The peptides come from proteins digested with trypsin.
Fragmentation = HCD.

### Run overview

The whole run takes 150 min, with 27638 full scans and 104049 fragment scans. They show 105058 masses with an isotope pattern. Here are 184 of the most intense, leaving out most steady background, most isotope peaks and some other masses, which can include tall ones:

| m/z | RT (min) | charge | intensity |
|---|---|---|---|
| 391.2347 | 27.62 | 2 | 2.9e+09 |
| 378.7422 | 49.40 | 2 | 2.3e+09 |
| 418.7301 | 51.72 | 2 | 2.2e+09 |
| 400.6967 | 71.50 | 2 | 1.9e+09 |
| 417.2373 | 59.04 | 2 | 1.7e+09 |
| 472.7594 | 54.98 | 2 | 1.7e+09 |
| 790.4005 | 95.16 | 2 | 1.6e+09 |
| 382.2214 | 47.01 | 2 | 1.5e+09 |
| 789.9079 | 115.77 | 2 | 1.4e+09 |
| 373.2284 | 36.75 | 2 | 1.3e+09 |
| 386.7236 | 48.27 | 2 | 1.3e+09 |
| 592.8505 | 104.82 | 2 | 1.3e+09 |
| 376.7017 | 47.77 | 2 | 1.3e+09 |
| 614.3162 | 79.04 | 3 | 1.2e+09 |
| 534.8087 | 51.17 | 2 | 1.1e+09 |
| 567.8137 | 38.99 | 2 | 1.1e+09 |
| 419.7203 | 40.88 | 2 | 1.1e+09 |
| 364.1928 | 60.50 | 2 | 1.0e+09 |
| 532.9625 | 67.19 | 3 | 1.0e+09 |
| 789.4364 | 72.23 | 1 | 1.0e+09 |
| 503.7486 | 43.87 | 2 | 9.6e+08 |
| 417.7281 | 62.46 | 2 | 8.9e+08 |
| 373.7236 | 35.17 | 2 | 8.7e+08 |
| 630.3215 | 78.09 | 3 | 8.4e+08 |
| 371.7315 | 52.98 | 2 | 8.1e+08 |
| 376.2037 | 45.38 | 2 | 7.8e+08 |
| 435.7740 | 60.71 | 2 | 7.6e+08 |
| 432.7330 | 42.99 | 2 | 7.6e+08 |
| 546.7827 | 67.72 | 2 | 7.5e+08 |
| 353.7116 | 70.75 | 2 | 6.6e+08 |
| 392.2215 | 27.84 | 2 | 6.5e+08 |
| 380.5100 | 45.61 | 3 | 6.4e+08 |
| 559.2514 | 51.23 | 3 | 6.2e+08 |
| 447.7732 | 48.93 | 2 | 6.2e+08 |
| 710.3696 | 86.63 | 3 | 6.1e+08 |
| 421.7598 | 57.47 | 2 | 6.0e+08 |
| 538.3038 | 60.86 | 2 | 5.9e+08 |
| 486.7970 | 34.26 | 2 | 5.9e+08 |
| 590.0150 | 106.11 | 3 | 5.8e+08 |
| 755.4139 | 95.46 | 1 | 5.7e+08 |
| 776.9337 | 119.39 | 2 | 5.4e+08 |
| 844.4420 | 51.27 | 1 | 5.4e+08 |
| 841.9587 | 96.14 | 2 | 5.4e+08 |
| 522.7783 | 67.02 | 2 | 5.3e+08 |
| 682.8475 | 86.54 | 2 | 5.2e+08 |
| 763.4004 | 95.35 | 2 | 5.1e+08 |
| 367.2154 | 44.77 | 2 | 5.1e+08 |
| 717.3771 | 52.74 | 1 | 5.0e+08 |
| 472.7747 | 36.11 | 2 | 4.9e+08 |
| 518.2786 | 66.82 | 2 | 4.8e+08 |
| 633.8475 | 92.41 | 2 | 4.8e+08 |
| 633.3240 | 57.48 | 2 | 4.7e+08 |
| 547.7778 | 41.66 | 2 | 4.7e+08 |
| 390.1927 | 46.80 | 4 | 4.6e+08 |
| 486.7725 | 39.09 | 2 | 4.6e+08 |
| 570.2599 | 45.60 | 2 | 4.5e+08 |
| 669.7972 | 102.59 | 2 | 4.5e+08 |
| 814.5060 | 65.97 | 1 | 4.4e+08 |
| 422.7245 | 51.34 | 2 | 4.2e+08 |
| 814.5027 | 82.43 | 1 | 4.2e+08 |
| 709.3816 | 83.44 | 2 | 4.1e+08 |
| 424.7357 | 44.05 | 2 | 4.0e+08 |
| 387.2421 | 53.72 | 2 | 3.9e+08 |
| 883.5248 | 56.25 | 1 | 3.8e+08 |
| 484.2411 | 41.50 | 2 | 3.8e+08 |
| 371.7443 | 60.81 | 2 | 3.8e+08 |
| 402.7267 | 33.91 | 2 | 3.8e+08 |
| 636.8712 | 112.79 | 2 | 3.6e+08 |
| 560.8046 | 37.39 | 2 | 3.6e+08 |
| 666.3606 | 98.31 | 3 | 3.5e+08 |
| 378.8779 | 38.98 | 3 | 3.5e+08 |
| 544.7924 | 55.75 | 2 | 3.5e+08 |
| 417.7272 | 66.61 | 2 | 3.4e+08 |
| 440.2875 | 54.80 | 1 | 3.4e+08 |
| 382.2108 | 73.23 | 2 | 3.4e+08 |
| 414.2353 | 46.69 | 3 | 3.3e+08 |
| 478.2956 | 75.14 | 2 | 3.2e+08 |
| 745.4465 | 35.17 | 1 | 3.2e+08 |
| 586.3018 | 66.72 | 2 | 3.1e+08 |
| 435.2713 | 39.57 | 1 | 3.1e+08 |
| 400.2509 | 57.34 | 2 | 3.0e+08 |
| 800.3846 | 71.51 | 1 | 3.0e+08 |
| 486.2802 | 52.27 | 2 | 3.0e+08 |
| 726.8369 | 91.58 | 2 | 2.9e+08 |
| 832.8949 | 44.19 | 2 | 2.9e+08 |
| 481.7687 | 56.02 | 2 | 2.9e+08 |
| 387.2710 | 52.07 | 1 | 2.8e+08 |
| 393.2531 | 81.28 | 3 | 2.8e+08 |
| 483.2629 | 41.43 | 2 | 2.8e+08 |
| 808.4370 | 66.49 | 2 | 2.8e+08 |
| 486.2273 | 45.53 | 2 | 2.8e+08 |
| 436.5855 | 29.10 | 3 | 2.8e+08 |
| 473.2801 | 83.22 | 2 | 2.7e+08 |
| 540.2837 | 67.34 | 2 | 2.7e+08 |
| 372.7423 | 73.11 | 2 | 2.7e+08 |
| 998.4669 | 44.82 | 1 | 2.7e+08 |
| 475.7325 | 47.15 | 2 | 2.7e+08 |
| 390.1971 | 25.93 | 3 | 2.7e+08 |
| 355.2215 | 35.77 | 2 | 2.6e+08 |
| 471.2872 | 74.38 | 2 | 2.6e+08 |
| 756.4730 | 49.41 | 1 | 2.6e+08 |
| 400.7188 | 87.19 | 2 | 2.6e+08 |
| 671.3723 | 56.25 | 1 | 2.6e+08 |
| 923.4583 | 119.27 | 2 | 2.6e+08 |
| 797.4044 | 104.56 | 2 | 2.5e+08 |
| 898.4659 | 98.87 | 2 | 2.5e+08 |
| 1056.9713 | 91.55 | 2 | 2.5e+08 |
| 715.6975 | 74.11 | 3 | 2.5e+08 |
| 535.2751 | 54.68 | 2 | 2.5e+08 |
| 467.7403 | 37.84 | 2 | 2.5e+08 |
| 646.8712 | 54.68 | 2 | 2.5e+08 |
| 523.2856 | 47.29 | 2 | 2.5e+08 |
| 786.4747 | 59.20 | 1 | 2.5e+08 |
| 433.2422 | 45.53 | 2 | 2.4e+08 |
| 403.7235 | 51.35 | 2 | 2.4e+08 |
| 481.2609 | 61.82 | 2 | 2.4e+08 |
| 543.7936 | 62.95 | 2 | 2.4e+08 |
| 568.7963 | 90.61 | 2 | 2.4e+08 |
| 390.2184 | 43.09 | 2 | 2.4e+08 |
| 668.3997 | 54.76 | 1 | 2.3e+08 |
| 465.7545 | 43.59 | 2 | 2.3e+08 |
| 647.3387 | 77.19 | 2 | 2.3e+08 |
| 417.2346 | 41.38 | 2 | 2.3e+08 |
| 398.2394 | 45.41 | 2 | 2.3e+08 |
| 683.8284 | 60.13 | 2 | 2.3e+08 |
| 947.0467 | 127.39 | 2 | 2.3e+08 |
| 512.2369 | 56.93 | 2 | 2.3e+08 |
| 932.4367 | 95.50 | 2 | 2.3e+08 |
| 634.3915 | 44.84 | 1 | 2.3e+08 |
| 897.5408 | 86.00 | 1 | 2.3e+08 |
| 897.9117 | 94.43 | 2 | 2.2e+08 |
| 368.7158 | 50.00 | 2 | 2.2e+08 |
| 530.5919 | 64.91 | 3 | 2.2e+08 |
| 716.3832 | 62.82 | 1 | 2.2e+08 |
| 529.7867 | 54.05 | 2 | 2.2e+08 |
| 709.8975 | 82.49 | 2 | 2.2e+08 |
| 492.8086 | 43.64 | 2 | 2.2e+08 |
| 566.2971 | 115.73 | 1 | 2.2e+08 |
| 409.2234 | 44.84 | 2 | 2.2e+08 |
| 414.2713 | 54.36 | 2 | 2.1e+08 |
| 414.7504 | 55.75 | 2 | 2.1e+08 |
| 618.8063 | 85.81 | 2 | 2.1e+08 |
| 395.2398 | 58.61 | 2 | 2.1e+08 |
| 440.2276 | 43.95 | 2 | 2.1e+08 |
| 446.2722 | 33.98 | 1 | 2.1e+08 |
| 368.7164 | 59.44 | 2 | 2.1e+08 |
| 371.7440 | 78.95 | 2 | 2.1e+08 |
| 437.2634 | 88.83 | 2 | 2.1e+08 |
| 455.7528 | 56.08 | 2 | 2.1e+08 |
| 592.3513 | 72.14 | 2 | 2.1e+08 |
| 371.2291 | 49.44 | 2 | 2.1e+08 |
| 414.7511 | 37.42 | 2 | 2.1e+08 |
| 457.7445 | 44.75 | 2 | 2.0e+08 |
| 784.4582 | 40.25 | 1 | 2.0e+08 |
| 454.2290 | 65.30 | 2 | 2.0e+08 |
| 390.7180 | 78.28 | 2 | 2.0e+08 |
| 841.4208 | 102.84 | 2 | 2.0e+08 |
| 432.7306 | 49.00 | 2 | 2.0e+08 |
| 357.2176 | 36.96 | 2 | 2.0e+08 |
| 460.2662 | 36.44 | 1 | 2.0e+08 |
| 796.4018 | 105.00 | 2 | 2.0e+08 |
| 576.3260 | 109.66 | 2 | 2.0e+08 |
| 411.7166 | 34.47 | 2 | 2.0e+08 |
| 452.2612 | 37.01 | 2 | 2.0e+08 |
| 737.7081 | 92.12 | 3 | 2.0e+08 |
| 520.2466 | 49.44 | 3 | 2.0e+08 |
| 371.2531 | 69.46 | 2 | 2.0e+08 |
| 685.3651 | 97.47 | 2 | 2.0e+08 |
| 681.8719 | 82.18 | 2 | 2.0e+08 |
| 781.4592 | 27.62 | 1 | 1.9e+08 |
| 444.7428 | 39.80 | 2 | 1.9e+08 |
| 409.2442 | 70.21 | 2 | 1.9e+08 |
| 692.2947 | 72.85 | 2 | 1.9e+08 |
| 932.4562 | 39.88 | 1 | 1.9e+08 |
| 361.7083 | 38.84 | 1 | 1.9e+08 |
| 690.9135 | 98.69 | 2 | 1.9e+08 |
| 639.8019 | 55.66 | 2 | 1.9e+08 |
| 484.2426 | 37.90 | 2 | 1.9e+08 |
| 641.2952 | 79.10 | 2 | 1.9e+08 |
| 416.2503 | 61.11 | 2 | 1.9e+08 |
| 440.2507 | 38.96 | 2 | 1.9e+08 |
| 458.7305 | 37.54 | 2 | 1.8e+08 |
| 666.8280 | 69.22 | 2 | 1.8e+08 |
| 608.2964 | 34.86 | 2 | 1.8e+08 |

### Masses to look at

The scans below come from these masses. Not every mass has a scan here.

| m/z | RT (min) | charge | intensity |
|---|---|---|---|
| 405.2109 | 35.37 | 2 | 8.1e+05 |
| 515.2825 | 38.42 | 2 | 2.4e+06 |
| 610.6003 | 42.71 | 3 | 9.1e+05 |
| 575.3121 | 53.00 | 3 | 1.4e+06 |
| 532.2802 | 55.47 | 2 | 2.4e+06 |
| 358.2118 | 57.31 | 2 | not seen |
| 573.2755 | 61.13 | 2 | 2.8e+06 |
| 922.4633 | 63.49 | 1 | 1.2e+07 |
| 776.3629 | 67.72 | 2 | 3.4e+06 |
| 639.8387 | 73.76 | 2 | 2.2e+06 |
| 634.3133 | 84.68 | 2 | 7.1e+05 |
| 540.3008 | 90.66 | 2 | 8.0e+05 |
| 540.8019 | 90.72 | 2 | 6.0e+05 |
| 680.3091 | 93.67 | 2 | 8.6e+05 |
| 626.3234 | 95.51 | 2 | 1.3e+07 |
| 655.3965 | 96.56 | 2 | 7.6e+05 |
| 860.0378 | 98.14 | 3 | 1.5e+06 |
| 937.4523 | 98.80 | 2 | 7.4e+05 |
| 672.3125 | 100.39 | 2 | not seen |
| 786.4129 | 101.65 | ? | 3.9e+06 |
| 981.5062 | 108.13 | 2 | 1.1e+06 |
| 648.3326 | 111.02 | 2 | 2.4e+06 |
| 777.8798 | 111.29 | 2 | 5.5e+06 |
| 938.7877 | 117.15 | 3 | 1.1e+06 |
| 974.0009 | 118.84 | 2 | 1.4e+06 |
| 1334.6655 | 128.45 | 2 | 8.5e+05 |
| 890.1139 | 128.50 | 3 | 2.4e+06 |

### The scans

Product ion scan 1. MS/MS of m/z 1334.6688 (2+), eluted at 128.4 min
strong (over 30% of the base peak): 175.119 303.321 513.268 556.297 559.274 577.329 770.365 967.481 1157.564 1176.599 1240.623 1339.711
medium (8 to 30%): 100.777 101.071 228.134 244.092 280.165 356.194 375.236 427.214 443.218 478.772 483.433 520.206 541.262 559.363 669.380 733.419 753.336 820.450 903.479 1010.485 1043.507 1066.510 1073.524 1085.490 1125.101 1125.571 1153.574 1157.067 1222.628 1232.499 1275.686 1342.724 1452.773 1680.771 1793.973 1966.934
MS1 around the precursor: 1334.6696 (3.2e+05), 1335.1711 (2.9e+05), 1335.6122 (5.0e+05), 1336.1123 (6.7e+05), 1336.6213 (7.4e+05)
Leading candidate: LNQPSYGDLNNLVSSVM[Oxidation]SGVTTSLR, probability 99%
Ions assigned:
* 101.07 = imm(Q)
* 175.12 = y1
* 228.13 = b2
* 356.19 = b3
* 375.24 = y3
* 520.21 = int(PSYGD)
* 577.33 = y5
* 733.42 = y7
* 820.45 = y8
* 967.48 = y9
* 1085.49 = b10-NH3
* 1153.57 = y11
* 1157.07 = y22(2+)
* 1157.56 = y22(2+)+i
* 1222.63 = y12-H2O
* 1240.62 = y12
* 1275.69 = y13-CH4SO
* 1339.71 = y13
* 1452.77 = y14
* 1793.97 = y17

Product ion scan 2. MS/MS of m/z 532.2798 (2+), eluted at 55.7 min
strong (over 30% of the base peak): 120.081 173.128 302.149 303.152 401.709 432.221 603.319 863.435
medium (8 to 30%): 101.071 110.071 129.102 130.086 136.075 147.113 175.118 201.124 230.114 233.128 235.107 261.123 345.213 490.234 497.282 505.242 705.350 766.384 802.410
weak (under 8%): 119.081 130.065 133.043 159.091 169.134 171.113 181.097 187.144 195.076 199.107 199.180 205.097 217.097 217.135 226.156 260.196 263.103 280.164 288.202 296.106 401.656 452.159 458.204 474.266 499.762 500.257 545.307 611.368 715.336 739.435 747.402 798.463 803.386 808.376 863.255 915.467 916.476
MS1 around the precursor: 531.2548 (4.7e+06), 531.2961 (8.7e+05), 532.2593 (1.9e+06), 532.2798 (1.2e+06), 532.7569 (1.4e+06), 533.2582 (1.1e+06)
Leading candidate: TVPYLNSNR, probability 99%
Ions assigned:
* 136.08 = imm(Y)
* 173.13 = a2
* 175.12 = y1
* 201.12 = b2
* 280.16 = b3-H2O
* 432.22 = y7(2+)
* 490.23 = y4
* 603.32 = y5
* 766.38 = y6
* 863.44 = y7

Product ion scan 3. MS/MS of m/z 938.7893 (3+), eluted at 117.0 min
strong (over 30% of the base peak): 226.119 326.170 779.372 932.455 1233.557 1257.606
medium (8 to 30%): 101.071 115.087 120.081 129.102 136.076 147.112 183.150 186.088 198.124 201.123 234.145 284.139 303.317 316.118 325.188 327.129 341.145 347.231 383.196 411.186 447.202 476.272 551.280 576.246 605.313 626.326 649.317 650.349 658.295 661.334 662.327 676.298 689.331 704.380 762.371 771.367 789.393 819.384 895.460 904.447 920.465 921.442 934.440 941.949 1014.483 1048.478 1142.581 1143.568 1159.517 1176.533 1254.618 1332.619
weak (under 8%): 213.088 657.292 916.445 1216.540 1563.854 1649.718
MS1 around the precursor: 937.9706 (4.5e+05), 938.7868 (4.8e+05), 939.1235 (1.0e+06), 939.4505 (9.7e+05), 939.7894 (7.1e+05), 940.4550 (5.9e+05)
Leading candidate: DKPWYEIPLDPQVGQNDDVEELSK, probability 99%
Ions assigned:
* 101.07 = imm(Q)
* 129.10 = y1-H2O
* 136.08 = imm(Y)
* 147.11 = y1
* 186.09 = int(GQ)
* 201.12 = int(LS)
* 213.09 = int(DP)
* 226.12 = b2-H2O
* 234.15 = y2
* 284.14 = int(PW)
* 325.19 = int(PQV)
* 326.17 = int(PLD)
* 341.15 = int(DPQ)
* 347.23 = y3
* 447.20 = int(PWY)
* 476.27 = y4
* 551.28 = int(PLDPQ)
* 576.25 = int(PWYE)
* 605.31 = y5
* 650.35 = int(PLDPQV)
* 658.30 = y12-NH3(2+)
* 689.33 = int(PWYEI)
* 704.38 = y6
* 779.37 = y14(2+)
* 932.46 = b7
* 934.44 = y8
* 941.95 = y17(2+)
* 1048.48 = y9
* 1142.58 = b9
* 1159.52 = y10-NH3
* 1176.53 = y10
* 1216.54 = y11-NH3
* 1233.56 = y11
* 1257.61 = b10
* 1332.62 = y12

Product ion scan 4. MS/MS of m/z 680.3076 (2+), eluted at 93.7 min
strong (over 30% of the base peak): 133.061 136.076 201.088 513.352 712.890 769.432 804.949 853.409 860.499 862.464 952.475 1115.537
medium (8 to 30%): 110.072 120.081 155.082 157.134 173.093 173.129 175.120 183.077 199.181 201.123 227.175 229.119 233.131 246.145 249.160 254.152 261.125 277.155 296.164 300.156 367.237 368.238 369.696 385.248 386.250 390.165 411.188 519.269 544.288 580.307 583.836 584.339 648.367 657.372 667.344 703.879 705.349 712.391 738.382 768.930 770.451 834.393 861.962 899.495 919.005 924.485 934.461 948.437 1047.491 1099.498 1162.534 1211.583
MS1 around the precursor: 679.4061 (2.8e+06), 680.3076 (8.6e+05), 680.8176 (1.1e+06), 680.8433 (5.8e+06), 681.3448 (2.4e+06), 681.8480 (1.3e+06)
Leading candidate: M[Oxidation]LDYC[Carbamidomethyl]LMIER, probability 60%
Ions assigned:
* 136.08 = imm(Y)
* 175.12 = y1
* 233.13 = a2
* 261.13 = b2
* 1099.50 = y8
Probably mixed in: TPDVNEWWTGR, charge 2, m/z 680.82; its peaks: y4 519.27, y5 705.35, y6 834.39, y7 948.44, y9 1162.53

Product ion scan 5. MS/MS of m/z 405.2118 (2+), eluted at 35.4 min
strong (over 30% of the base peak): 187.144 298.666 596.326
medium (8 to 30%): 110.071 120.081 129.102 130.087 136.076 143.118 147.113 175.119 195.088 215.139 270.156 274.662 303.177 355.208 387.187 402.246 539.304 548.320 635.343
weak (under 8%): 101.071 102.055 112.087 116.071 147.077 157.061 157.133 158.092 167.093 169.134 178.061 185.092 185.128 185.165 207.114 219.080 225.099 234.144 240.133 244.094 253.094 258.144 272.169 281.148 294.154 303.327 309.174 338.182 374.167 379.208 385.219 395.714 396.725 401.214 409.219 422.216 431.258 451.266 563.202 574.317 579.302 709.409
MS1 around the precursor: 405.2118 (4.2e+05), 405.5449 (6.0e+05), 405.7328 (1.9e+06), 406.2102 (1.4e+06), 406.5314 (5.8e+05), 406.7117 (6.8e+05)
Leading candidate: SSSPLYR, probability 90%
Ions assigned:
* 112.09 = imm(R-NH3)
* 136.08 = imm(Y)
* 147.08 = a2
* 157.06 = b2-H2O
* 158.09 = y1-NH3
* 175.12 = y1
* 244.09 = b3-H2O
* 274.66 = y4(2+)
* 309.17 = y5-H2O(2+)
* 338.18 = y2
* 451.27 = y3
* 548.32 = y4
* 635.34 = y5

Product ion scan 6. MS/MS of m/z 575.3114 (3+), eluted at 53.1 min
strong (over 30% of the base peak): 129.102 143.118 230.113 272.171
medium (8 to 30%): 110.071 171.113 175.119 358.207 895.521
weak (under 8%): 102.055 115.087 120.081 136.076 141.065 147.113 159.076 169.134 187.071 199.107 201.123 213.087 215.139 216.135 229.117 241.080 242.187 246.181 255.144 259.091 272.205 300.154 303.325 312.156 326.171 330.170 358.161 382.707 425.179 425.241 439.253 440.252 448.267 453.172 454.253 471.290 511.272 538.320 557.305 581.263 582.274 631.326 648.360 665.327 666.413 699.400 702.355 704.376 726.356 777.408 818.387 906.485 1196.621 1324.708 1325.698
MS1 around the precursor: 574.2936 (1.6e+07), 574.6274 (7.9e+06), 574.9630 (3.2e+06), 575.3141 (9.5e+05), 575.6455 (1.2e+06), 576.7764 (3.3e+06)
Leading candidate: AVEEANSKPVEVIKPN, probability 99%
Ions assigned:
* 102.06 = imm(E)
* 143.12 = a2
* 171.11 = b2
* 213.09 = y2-NH3
* 230.11 = y2
* 300.15 = b3
* 326.17 = int(PVE)
* 358.16 = int(VEE)
* 358.21 = y3
* 425.24 = int(PVEV)
* 448.27 = y8(2+)
* 471.29 = y4
* 538.32 = int(PVEVI)
* 648.36 = y12(2+)
* 666.41 = int(PVEVIK)
* 699.40 = y6
* 704.38 = y13-NH3(2+)
* 777.41 = y14(2+)
* 895.52 = y8

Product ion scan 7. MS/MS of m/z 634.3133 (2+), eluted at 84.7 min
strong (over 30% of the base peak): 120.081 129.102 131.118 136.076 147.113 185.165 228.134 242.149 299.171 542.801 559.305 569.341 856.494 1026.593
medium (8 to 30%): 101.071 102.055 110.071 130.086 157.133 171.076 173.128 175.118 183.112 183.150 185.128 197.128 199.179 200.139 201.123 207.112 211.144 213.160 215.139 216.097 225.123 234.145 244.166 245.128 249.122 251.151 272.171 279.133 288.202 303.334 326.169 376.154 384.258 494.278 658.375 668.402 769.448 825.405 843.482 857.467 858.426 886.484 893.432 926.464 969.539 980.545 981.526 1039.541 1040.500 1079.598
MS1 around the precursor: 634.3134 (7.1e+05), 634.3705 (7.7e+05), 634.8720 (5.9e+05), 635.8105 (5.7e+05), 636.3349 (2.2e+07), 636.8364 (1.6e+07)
Leading candidate: FSM[Oxidation]EVVPDISK, probability 99%
Ions assigned:
* 102.06 = imm(E)
* 120.08 = imm(F)
* 129.10 = y1-H2O
* 130.09 = y1-NH3
* 147.11 = y1
* 207.11 = a2
* 234.15 = y2
* 559.31 = y5
* 658.38 = y6
* 886.48 = y8

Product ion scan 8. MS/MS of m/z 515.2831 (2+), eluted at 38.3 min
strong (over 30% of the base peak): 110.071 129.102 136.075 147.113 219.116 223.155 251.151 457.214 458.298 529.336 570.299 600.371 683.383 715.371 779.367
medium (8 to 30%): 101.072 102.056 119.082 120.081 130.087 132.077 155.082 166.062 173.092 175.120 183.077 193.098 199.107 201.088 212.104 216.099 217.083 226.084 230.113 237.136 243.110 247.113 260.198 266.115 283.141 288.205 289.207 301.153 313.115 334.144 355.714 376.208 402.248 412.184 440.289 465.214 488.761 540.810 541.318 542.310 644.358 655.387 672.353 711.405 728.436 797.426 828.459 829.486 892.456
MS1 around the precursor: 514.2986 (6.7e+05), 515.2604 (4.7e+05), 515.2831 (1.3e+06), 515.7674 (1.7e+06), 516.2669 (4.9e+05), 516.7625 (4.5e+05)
Leading candidate: EATQAAPTIK, probability 99%
Ions assigned:
* 101.07 = imm(Q)
* 102.06 = a1
* 129.10 = y1-H2O
* 130.09 = y1-NH3
* 147.11 = y1
* 173.09 = a2
* 183.08 = b2-H2O
* 201.09 = b2
* 260.20 = y2
* 283.14 = int(ATQ-H2O)
* 301.15 = int(ATQ)
* 355.71 = y7-H2O(2+)
* 412.18 = b4-H2O
* 440.29 = y4-H2O
* 458.30 = y4
* 529.34 = y5
* 600.37 = y6
* 711.41 = y7-NH3
* 728.44 = y7
* 829.49 = y8

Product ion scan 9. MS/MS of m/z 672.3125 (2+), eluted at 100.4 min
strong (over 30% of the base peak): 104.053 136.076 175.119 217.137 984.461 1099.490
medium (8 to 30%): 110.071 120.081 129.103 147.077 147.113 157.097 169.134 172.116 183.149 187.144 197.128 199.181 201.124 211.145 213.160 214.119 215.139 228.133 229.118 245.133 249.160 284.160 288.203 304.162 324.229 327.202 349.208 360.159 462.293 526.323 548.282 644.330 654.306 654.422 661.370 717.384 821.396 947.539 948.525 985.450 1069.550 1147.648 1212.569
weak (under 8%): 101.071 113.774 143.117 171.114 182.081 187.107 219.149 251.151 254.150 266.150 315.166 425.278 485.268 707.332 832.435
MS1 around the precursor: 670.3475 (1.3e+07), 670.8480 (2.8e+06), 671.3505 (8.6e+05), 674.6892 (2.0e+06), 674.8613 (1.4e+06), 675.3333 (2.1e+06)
Leading candidate: MLDYC[Carbamidomethyl]LMIER, probability 99%
Ions assigned:
* 104.05 = imm(M)
* 136.08 = imm(Y)
* 175.12 = y1
* 201.12 = int(LD-CO)
* 217.14 = a2
* 229.12 = int(LD)
* 245.13 = b2
* 304.16 = y2
* 360.16 = b3
* 548.28 = y4
* 661.37 = y5
* 821.40 = y6
* 984.46 = y7
* 1099.49 = y8
* 1212.57 = y9

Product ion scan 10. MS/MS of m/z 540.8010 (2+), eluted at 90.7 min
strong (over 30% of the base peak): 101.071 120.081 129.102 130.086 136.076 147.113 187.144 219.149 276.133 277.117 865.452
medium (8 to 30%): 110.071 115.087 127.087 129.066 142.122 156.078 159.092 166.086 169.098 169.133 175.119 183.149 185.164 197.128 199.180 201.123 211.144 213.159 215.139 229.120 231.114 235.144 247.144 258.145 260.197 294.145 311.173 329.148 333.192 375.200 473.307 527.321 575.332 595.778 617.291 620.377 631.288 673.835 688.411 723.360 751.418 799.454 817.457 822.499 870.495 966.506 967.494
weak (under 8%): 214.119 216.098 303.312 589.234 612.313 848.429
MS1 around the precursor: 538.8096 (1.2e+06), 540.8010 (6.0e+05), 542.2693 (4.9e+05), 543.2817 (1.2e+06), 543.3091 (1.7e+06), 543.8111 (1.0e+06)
Leading candidate: LTNMFGGVLK at M+1, probability 99%
Ions assigned:
* 120.08 = imm(F)
* 129.10 = y1-H2O
* 130.09 = y1-NH3
* 147.11 = y1
* 187.14 = a2
* 197.13 = b2-H2O
* 214.12 = int(GGV)
* 215.14 = b2
* 260.20 = y2
* 311.17 = b3-H2O
* 473.31 = y5
* 620.38 = y6
* 751.42 = y7
* 848.43 = y8-NH3
* 865.45 = y8
* 966.51 = y9

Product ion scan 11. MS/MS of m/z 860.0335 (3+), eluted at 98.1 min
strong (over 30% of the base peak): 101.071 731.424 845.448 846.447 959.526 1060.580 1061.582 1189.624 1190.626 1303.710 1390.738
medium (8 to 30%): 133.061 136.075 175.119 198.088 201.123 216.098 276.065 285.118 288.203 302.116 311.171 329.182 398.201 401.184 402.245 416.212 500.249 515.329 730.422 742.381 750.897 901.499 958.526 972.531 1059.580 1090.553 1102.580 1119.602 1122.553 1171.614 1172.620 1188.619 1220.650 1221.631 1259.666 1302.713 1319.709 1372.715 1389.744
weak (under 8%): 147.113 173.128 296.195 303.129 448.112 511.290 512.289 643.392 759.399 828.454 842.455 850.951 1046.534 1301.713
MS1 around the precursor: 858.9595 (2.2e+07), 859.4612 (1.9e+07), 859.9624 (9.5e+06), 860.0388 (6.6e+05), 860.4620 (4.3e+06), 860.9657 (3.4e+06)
Leading candidate: DC[Carbamidomethyl]GDFSYTDLDGSVSDHQGLYVK, probability 50%
Ions assigned:
* 101.07 = imm(Q)
* 136.08 = imm(Y)
* 147.11 = y1
* 276.07 = b2
* 448.11 = b4
* 1046.53 = y9

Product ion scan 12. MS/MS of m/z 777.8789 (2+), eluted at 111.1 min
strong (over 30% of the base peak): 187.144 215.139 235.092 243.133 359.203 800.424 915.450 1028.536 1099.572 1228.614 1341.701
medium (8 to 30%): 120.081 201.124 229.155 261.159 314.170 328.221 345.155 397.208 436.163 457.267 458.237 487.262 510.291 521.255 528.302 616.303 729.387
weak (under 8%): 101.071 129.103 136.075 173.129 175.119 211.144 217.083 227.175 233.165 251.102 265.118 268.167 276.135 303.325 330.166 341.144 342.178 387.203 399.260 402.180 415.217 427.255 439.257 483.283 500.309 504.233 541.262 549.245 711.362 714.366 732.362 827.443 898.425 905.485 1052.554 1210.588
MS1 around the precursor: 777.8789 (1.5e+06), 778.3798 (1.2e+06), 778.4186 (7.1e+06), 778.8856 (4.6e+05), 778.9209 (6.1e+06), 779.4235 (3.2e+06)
Leading candidate: LESYVASIEQTVTD, probability 25%
Ions assigned:
* 101.07 = imm(Q)
* 136.08 = imm(Y)
* 215.14 = a2
* 217.08 = y2-H2O
* 235.09 = y2
* 243.13 = b2
* 330.17 = b3
* 732.36 = b7-H2O

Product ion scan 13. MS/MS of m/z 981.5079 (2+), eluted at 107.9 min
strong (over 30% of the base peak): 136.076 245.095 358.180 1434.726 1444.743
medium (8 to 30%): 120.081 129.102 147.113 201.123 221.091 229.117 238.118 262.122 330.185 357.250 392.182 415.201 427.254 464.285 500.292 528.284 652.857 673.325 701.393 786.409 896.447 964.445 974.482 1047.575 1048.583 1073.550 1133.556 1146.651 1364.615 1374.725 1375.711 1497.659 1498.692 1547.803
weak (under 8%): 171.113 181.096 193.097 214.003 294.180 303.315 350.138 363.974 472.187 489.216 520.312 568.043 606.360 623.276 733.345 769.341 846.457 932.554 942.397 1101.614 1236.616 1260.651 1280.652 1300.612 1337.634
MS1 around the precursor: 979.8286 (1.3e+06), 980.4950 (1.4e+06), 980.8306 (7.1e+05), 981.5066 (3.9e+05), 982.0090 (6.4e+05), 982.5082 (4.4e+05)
Leading candidate: GLPM[Oxidation]IPTYVTSLPNGTER, probability 90%
Ions assigned:
* 136.08 = imm(Y)
* 171.11 = b2
* 358.18 = int(LPM[Oxidation])
* 415.20 = b4
* 464.29 = b5-CH4SO
* 500.29 = a5
* 528.28 = b5
* 673.33 = y6
* 786.41 = y7
* 896.45 = y16(2+)
* 974.48 = y9
* 1073.55 = y10
* 1236.62 = y11
* 1434.73 = y13
* 1547.80 = y14

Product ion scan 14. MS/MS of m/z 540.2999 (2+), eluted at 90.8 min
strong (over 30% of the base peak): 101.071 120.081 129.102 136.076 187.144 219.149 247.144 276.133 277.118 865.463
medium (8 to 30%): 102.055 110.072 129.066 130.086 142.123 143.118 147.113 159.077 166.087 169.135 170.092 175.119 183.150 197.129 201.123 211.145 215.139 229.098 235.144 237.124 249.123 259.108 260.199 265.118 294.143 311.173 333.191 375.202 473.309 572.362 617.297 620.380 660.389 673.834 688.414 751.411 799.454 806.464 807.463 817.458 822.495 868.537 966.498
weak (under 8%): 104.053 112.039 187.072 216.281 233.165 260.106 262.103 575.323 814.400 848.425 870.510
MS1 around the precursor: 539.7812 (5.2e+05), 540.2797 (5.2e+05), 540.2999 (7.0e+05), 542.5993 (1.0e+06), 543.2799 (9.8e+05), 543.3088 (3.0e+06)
Leading candidate: LTNMFGGVLK, probability 99%
Ions assigned:
* 104.05 = imm(M)
* 120.08 = imm(F)
* 129.10 = y1-H2O
* 130.09 = y1-NH3
* 147.11 = y1
* 187.14 = a2
* 197.13 = b2-H2O
* 215.14 = b2
* 260.20 = y2
* 311.17 = b3-H2O
* 473.31 = y5
* 620.38 = y6
* 751.41 = y7
* 848.43 = y8-NH3
* 865.46 = y8
* 966.50 = y9

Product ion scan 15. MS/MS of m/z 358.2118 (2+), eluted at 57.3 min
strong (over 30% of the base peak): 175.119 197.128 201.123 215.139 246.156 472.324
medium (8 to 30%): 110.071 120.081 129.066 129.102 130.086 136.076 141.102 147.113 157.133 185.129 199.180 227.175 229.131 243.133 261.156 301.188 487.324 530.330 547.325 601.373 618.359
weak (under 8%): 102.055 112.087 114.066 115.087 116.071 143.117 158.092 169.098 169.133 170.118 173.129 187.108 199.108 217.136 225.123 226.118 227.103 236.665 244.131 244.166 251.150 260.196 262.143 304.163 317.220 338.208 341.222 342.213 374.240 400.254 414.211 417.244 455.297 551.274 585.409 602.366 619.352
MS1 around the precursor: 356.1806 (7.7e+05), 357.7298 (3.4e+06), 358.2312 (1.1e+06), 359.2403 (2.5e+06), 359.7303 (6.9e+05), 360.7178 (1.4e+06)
Leading candidate: PAFVGPK, probability 90%
Ions assigned:
* 120.08 = imm(F)
* 129.10 = y1-H2O
* 130.09 = y1-NH3
* 141.10 = a2
* 147.11 = y1
* 169.10 = b2
* 244.17 = y2
* 301.19 = y3
* 400.25 = y4
* 547.33 = y5
* 618.36 = y6

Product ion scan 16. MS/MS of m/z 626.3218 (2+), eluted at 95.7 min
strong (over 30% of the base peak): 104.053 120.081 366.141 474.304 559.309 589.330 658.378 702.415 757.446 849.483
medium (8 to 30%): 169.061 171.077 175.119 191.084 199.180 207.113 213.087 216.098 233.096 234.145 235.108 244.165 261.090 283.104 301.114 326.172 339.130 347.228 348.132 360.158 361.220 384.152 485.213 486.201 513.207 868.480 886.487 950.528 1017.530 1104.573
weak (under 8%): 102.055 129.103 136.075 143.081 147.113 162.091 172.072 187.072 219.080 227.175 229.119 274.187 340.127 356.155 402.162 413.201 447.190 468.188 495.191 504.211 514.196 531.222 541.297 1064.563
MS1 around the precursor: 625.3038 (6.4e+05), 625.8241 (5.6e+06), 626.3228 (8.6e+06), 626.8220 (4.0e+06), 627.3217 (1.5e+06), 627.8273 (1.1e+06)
Against scan 7, this peptide measures about 15.98 Da lighter. Shared peaks include that scan's y1, y2, y5, y6 and y8.
Leading candidate: FSMEVVPDISK, probability 99%
Ions assigned:
* 102.06 = imm(E)
* 104.05 = imm(M)
* 120.08 = imm(F)
* 129.10 = y1-H2O
* 147.11 = y1
* 207.11 = a2
* 234.15 = y2
* 235.11 = b2
* 326.17 = int(PDI)
* 347.23 = y3
* 360.16 = int(MEV)
* 413.20 = int(PDIS)
* 447.19 = int(SMEV)
* 495.19 = b4
* 541.30 = y5-H2O
* 559.31 = y5
* 658.38 = y6
* 757.45 = y7
* 868.48 = y8-H2O
* 886.49 = y8
* 1017.53 = y9

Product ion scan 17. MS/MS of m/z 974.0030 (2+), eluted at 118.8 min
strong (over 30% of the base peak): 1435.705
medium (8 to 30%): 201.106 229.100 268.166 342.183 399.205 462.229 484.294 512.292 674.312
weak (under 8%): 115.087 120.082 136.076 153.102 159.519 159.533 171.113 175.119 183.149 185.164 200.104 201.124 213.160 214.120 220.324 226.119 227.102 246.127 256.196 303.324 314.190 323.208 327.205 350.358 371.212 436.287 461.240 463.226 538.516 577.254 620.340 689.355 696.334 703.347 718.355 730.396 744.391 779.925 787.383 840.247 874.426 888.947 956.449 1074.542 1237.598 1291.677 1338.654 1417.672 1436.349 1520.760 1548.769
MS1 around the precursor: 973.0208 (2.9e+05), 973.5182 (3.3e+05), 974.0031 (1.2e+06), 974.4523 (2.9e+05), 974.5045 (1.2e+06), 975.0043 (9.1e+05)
Leading candidate: GLPMIPTYVTSLPN[Deamidated]GTER, probability 99%
Ions assigned:
* 136.08 = imm(Y)
* 153.10 = b2-H2O
* 171.11 = b2
* 175.12 = y1
* 201.11 = int(PM-CO)
* 201.12 = int(VT)
* 229.10 = int(PM)
* 268.17 = b3
* 342.18 = int(LPM)
* 371.21 = a4
* 399.21 = b4
* 461.24 = int(PTYV)
* 462.23 = y4
* 484.29 = a5
* 512.29 = b5
* 577.25 = y5
* 674.31 = y6
* 703.35 = int(PMIPTY)
* 718.36 = y13(2+)
* 787.38 = y7
* 874.43 = y8
* 888.95 = y16(2+)
* 1074.54 = y10
* 1237.60 = y11
* 1338.65 = y12
* 1435.71 = y13
* 1548.77 = y14

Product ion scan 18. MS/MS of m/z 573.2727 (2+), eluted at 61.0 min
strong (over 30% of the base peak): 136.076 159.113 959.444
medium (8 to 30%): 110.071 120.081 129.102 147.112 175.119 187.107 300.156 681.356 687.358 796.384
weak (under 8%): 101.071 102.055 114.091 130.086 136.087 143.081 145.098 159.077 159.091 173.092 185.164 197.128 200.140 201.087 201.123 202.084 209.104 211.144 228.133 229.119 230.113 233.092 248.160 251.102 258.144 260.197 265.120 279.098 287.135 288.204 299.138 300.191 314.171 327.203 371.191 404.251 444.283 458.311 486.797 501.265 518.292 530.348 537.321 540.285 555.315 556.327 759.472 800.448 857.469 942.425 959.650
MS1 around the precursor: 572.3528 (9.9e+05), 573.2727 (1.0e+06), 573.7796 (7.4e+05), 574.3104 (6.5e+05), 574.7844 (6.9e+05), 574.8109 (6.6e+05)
Leading candidate: SVYDYNGSLK, probability 90%
Ions assigned:
* 129.10 = y1-H2O
* 130.09 = y1-NH3
* 136.08 = imm(Y)
* 147.11 = y1
* 159.11 = a2
* 187.11 = b2
* 201.12 = int(SL)
* 251.10 = int(YD-CO)
* 258.14 = int(GSL)
* 260.20 = y2
* 279.10 = int(YD)
* 404.25 = y4
* 501.27 = y5-NH3
* 518.29 = y5
* 681.36 = y6
* 796.38 = y7
* 942.43 = y8-NH3
* 959.44 = y8

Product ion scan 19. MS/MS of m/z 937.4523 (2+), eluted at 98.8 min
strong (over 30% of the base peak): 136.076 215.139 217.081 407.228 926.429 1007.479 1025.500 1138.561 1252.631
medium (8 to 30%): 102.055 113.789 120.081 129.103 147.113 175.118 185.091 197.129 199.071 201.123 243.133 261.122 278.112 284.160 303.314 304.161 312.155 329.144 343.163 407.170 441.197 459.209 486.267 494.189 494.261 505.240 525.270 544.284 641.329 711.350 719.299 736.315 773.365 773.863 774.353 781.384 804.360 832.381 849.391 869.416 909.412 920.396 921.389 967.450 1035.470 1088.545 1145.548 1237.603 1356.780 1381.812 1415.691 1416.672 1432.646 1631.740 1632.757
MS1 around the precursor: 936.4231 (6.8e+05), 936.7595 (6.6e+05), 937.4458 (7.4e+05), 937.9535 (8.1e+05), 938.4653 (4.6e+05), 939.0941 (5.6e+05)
Leading candidate: EISEYNIVGNNFSPYK, probability 99%
Ions assigned:
* 102.06 = a1
* 120.08 = imm(F)
* 129.10 = y1-H2O
* 136.08 = imm(Y)
* 147.11 = y1
* 185.09 = int(SP)
* 199.07 = int(SE-H2O)
* 201.12 = int(IS)
* 215.14 = a2
* 217.08 = int(SE)
* 243.13 = b2
* 261.12 = int(PY)
* 278.11 = int(YN)
* 312.16 = b3-H2O
* 407.23 = y3
* 441.20 = b4-H2O
* 459.21 = b4
* 494.19 = int(SEYN)
* 494.26 = y4
* 641.33 = y5
* 736.32 = b6
* 832.38 = b7-NH3
* 849.39 = b7
* 869.42 = y7
* 909.41 = y8-NH3
* 926.43 = y8
* 1025.50 = y9
* 1252.63 = y11
* 1415.69 = y12

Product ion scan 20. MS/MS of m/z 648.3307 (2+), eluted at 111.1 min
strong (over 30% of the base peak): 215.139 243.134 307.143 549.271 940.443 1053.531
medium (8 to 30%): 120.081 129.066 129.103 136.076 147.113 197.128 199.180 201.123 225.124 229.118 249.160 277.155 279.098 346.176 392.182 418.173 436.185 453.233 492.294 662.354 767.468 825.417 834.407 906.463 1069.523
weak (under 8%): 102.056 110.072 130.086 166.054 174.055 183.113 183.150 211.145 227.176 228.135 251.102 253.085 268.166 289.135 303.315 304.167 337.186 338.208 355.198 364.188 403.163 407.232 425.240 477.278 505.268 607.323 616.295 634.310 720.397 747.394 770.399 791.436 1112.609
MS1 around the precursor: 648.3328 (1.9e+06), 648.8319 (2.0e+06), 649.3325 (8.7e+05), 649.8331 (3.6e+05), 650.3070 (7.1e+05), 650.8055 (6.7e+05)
Leading candidate: EIIDYLLEC[Carbamidomethyl]K, probability 99%
Ions assigned:
* 102.06 = a1
* 129.10 = y1-H2O
* 130.09 = y1-NH3
* 136.08 = imm(Y)
* 147.11 = y1
* 199.18 = int(II-CO)
* 201.12 = int(ID-CO)
* 215.14 = a2
* 225.12 = b2-H2O
* 227.18 = int(II)
* 229.12 = int(ID)
* 243.13 = b2
* 249.16 = int(YL-CO)
* 251.10 = int(DY-CO)
* 277.16 = int(YL)
* 279.10 = int(DY)
* 289.14 = y2-H2O
* 307.14 = y2
* 338.21 = b3-H2O
* 392.18 = int(IDY)
* 403.16 = int(LEC[Carbamidomethyl])
* 418.17 = y3-H2O
* 436.19 = y3
* 453.23 = b4-H2O
* 505.27 = int(IIDY)
* 549.27 = y4
* 616.30 = b5-H2O
* 634.31 = b5
* 662.35 = y5
* 747.39 = b6
* 825.42 = y6
* 940.44 = y7
* 1053.53 = y8

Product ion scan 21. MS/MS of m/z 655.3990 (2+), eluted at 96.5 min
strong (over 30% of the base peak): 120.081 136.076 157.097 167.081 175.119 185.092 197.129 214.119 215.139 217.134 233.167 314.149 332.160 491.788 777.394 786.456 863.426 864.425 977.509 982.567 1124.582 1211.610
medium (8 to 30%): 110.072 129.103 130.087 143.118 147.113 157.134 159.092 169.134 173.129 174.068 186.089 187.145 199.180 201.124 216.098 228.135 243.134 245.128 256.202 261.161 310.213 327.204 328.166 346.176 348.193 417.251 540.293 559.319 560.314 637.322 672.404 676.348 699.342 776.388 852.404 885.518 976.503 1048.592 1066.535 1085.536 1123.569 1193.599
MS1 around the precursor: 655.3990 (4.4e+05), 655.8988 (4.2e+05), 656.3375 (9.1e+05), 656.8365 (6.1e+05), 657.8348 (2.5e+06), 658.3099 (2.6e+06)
Leading candidate: LTLPVNLVQNAK, probability 99%
Ions assigned:
* 129.10 = y1-H2O
* 130.09 = y1-NH3
* 147.11 = y1
* 187.15 = a2
* 197.13 = b2-H2O
* 201.12 = y2-NH3
* 215.14 = b2
* 310.21 = b3-H2O
* 327.20 = int(VNL)
* 491.79 = y9(2+)
* 559.32 = y5
* 672.40 = y6
* 786.46 = y7
* 885.52 = y8
* 982.57 = y9

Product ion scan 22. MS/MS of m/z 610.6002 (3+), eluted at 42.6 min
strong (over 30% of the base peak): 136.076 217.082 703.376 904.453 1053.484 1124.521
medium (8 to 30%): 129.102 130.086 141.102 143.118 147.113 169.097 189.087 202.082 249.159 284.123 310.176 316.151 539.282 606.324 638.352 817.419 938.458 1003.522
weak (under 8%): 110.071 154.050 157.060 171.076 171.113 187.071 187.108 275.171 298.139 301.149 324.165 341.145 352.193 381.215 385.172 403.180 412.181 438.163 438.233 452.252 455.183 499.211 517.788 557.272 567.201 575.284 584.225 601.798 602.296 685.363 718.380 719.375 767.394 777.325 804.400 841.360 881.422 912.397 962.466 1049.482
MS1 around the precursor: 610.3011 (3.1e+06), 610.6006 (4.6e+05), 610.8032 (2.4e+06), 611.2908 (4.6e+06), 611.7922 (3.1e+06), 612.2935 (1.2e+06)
Leading candidate: YLSNNDEDDKDC[Carbamidomethyl]TIK, probability 60%
Ions assigned:
* 129.10 = y1-H2O
* 130.09 = y1-NH3
* 136.08 = imm(Y)
* 147.11 = y1
* 249.16 = a2
* 777.33 = y13(2+)
Probably mixed in: SEVSNPPAYGAK, charge 2, m/z 610.30; its peaks: b2 217.08, y3 275.17, b3 316.15, b4 403.18, y4 438.23, y6 606.32, y7 703.38, y8 817.42, y9 904.45, y10 1003.52

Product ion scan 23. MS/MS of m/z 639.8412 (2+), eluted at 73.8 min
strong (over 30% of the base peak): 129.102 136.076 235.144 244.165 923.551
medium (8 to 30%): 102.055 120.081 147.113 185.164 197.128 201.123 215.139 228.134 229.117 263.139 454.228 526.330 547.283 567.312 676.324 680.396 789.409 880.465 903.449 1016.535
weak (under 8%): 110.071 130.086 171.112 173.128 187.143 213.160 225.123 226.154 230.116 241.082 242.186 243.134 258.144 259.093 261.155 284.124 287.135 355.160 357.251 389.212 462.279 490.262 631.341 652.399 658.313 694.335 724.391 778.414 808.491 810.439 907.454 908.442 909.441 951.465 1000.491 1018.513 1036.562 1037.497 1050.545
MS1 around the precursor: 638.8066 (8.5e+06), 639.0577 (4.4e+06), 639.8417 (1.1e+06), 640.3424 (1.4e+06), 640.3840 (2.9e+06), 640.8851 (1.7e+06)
Leading candidate: YVINLEGTGAGGK, probability 99%
Ions assigned:
* 102.06 = imm(E)
* 129.10 = y1-H2O
* 130.09 = y1-NH3
* 136.08 = imm(Y)
* 147.11 = y1
* 235.14 = a2
* 261.16 = y3
* 263.14 = b2
* 287.14 = int(GTGA)
* 389.21 = y5
* 490.26 = b4
* 547.28 = y7
* 658.31 = y8-H2O
* 676.32 = y8
* 789.41 = b7
* 903.45 = y10
* 1016.54 = y11
* 1018.51 = b10

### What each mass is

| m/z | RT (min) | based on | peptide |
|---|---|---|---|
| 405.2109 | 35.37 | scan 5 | SSSPLYR |
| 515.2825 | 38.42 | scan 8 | EATQAAPTIK |
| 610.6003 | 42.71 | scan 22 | YLSNNDEDDKDC[Carbamidomethyl]TIK (uncertain) |
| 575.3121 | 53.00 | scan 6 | AVEEANSKPVEVIKPN |
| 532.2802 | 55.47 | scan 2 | TVPYLNSNR |
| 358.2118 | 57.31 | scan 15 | PAFVGPK |
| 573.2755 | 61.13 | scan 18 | SVYDYNGSLK |
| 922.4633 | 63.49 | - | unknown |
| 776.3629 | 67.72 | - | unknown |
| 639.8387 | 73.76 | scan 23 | YVINLEGTGAGGK |
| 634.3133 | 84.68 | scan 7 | FSM[Oxidation]EVVPDISK |
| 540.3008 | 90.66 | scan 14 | LTNMFGGVLK |
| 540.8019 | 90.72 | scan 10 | LTNMFGGVLK at M+1 |
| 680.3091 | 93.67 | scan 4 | M[Oxidation]LDYC[Carbamidomethyl]LMIER (uncertain) |
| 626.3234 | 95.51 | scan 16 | FSMEVVPDISK |
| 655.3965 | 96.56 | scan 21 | LTLPVNLVQNAK |
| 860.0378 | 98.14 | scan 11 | DC[Carbamidomethyl]GDFSYTDLDGSVSDHQGLYVK (uncertain) |
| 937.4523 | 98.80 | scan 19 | EISEYNIVGNNFSPYK |
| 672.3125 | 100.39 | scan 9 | MLDYC[Carbamidomethyl]LMIER |
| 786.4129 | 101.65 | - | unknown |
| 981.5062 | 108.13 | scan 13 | GLPM[Oxidation]IPTYVTSLPNGTER |
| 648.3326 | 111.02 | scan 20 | EIIDYLLEC[Carbamidomethyl]K |
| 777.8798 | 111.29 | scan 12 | LESYVASIEQTVTD (only a guess) |
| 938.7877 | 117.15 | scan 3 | DKPWYEIPLDPQVGQNDDVEELSK |
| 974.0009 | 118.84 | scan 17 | GLPMIPTYVTSLPN[Deamidated]GTER |
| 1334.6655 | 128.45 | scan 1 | LNQPSYGDLNNLVSSVM[Oxidation]SGVTTSLR |
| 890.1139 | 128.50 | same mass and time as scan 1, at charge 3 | LNQPSYGDLNNLVSSVM[Oxidation]SGVTTSLR |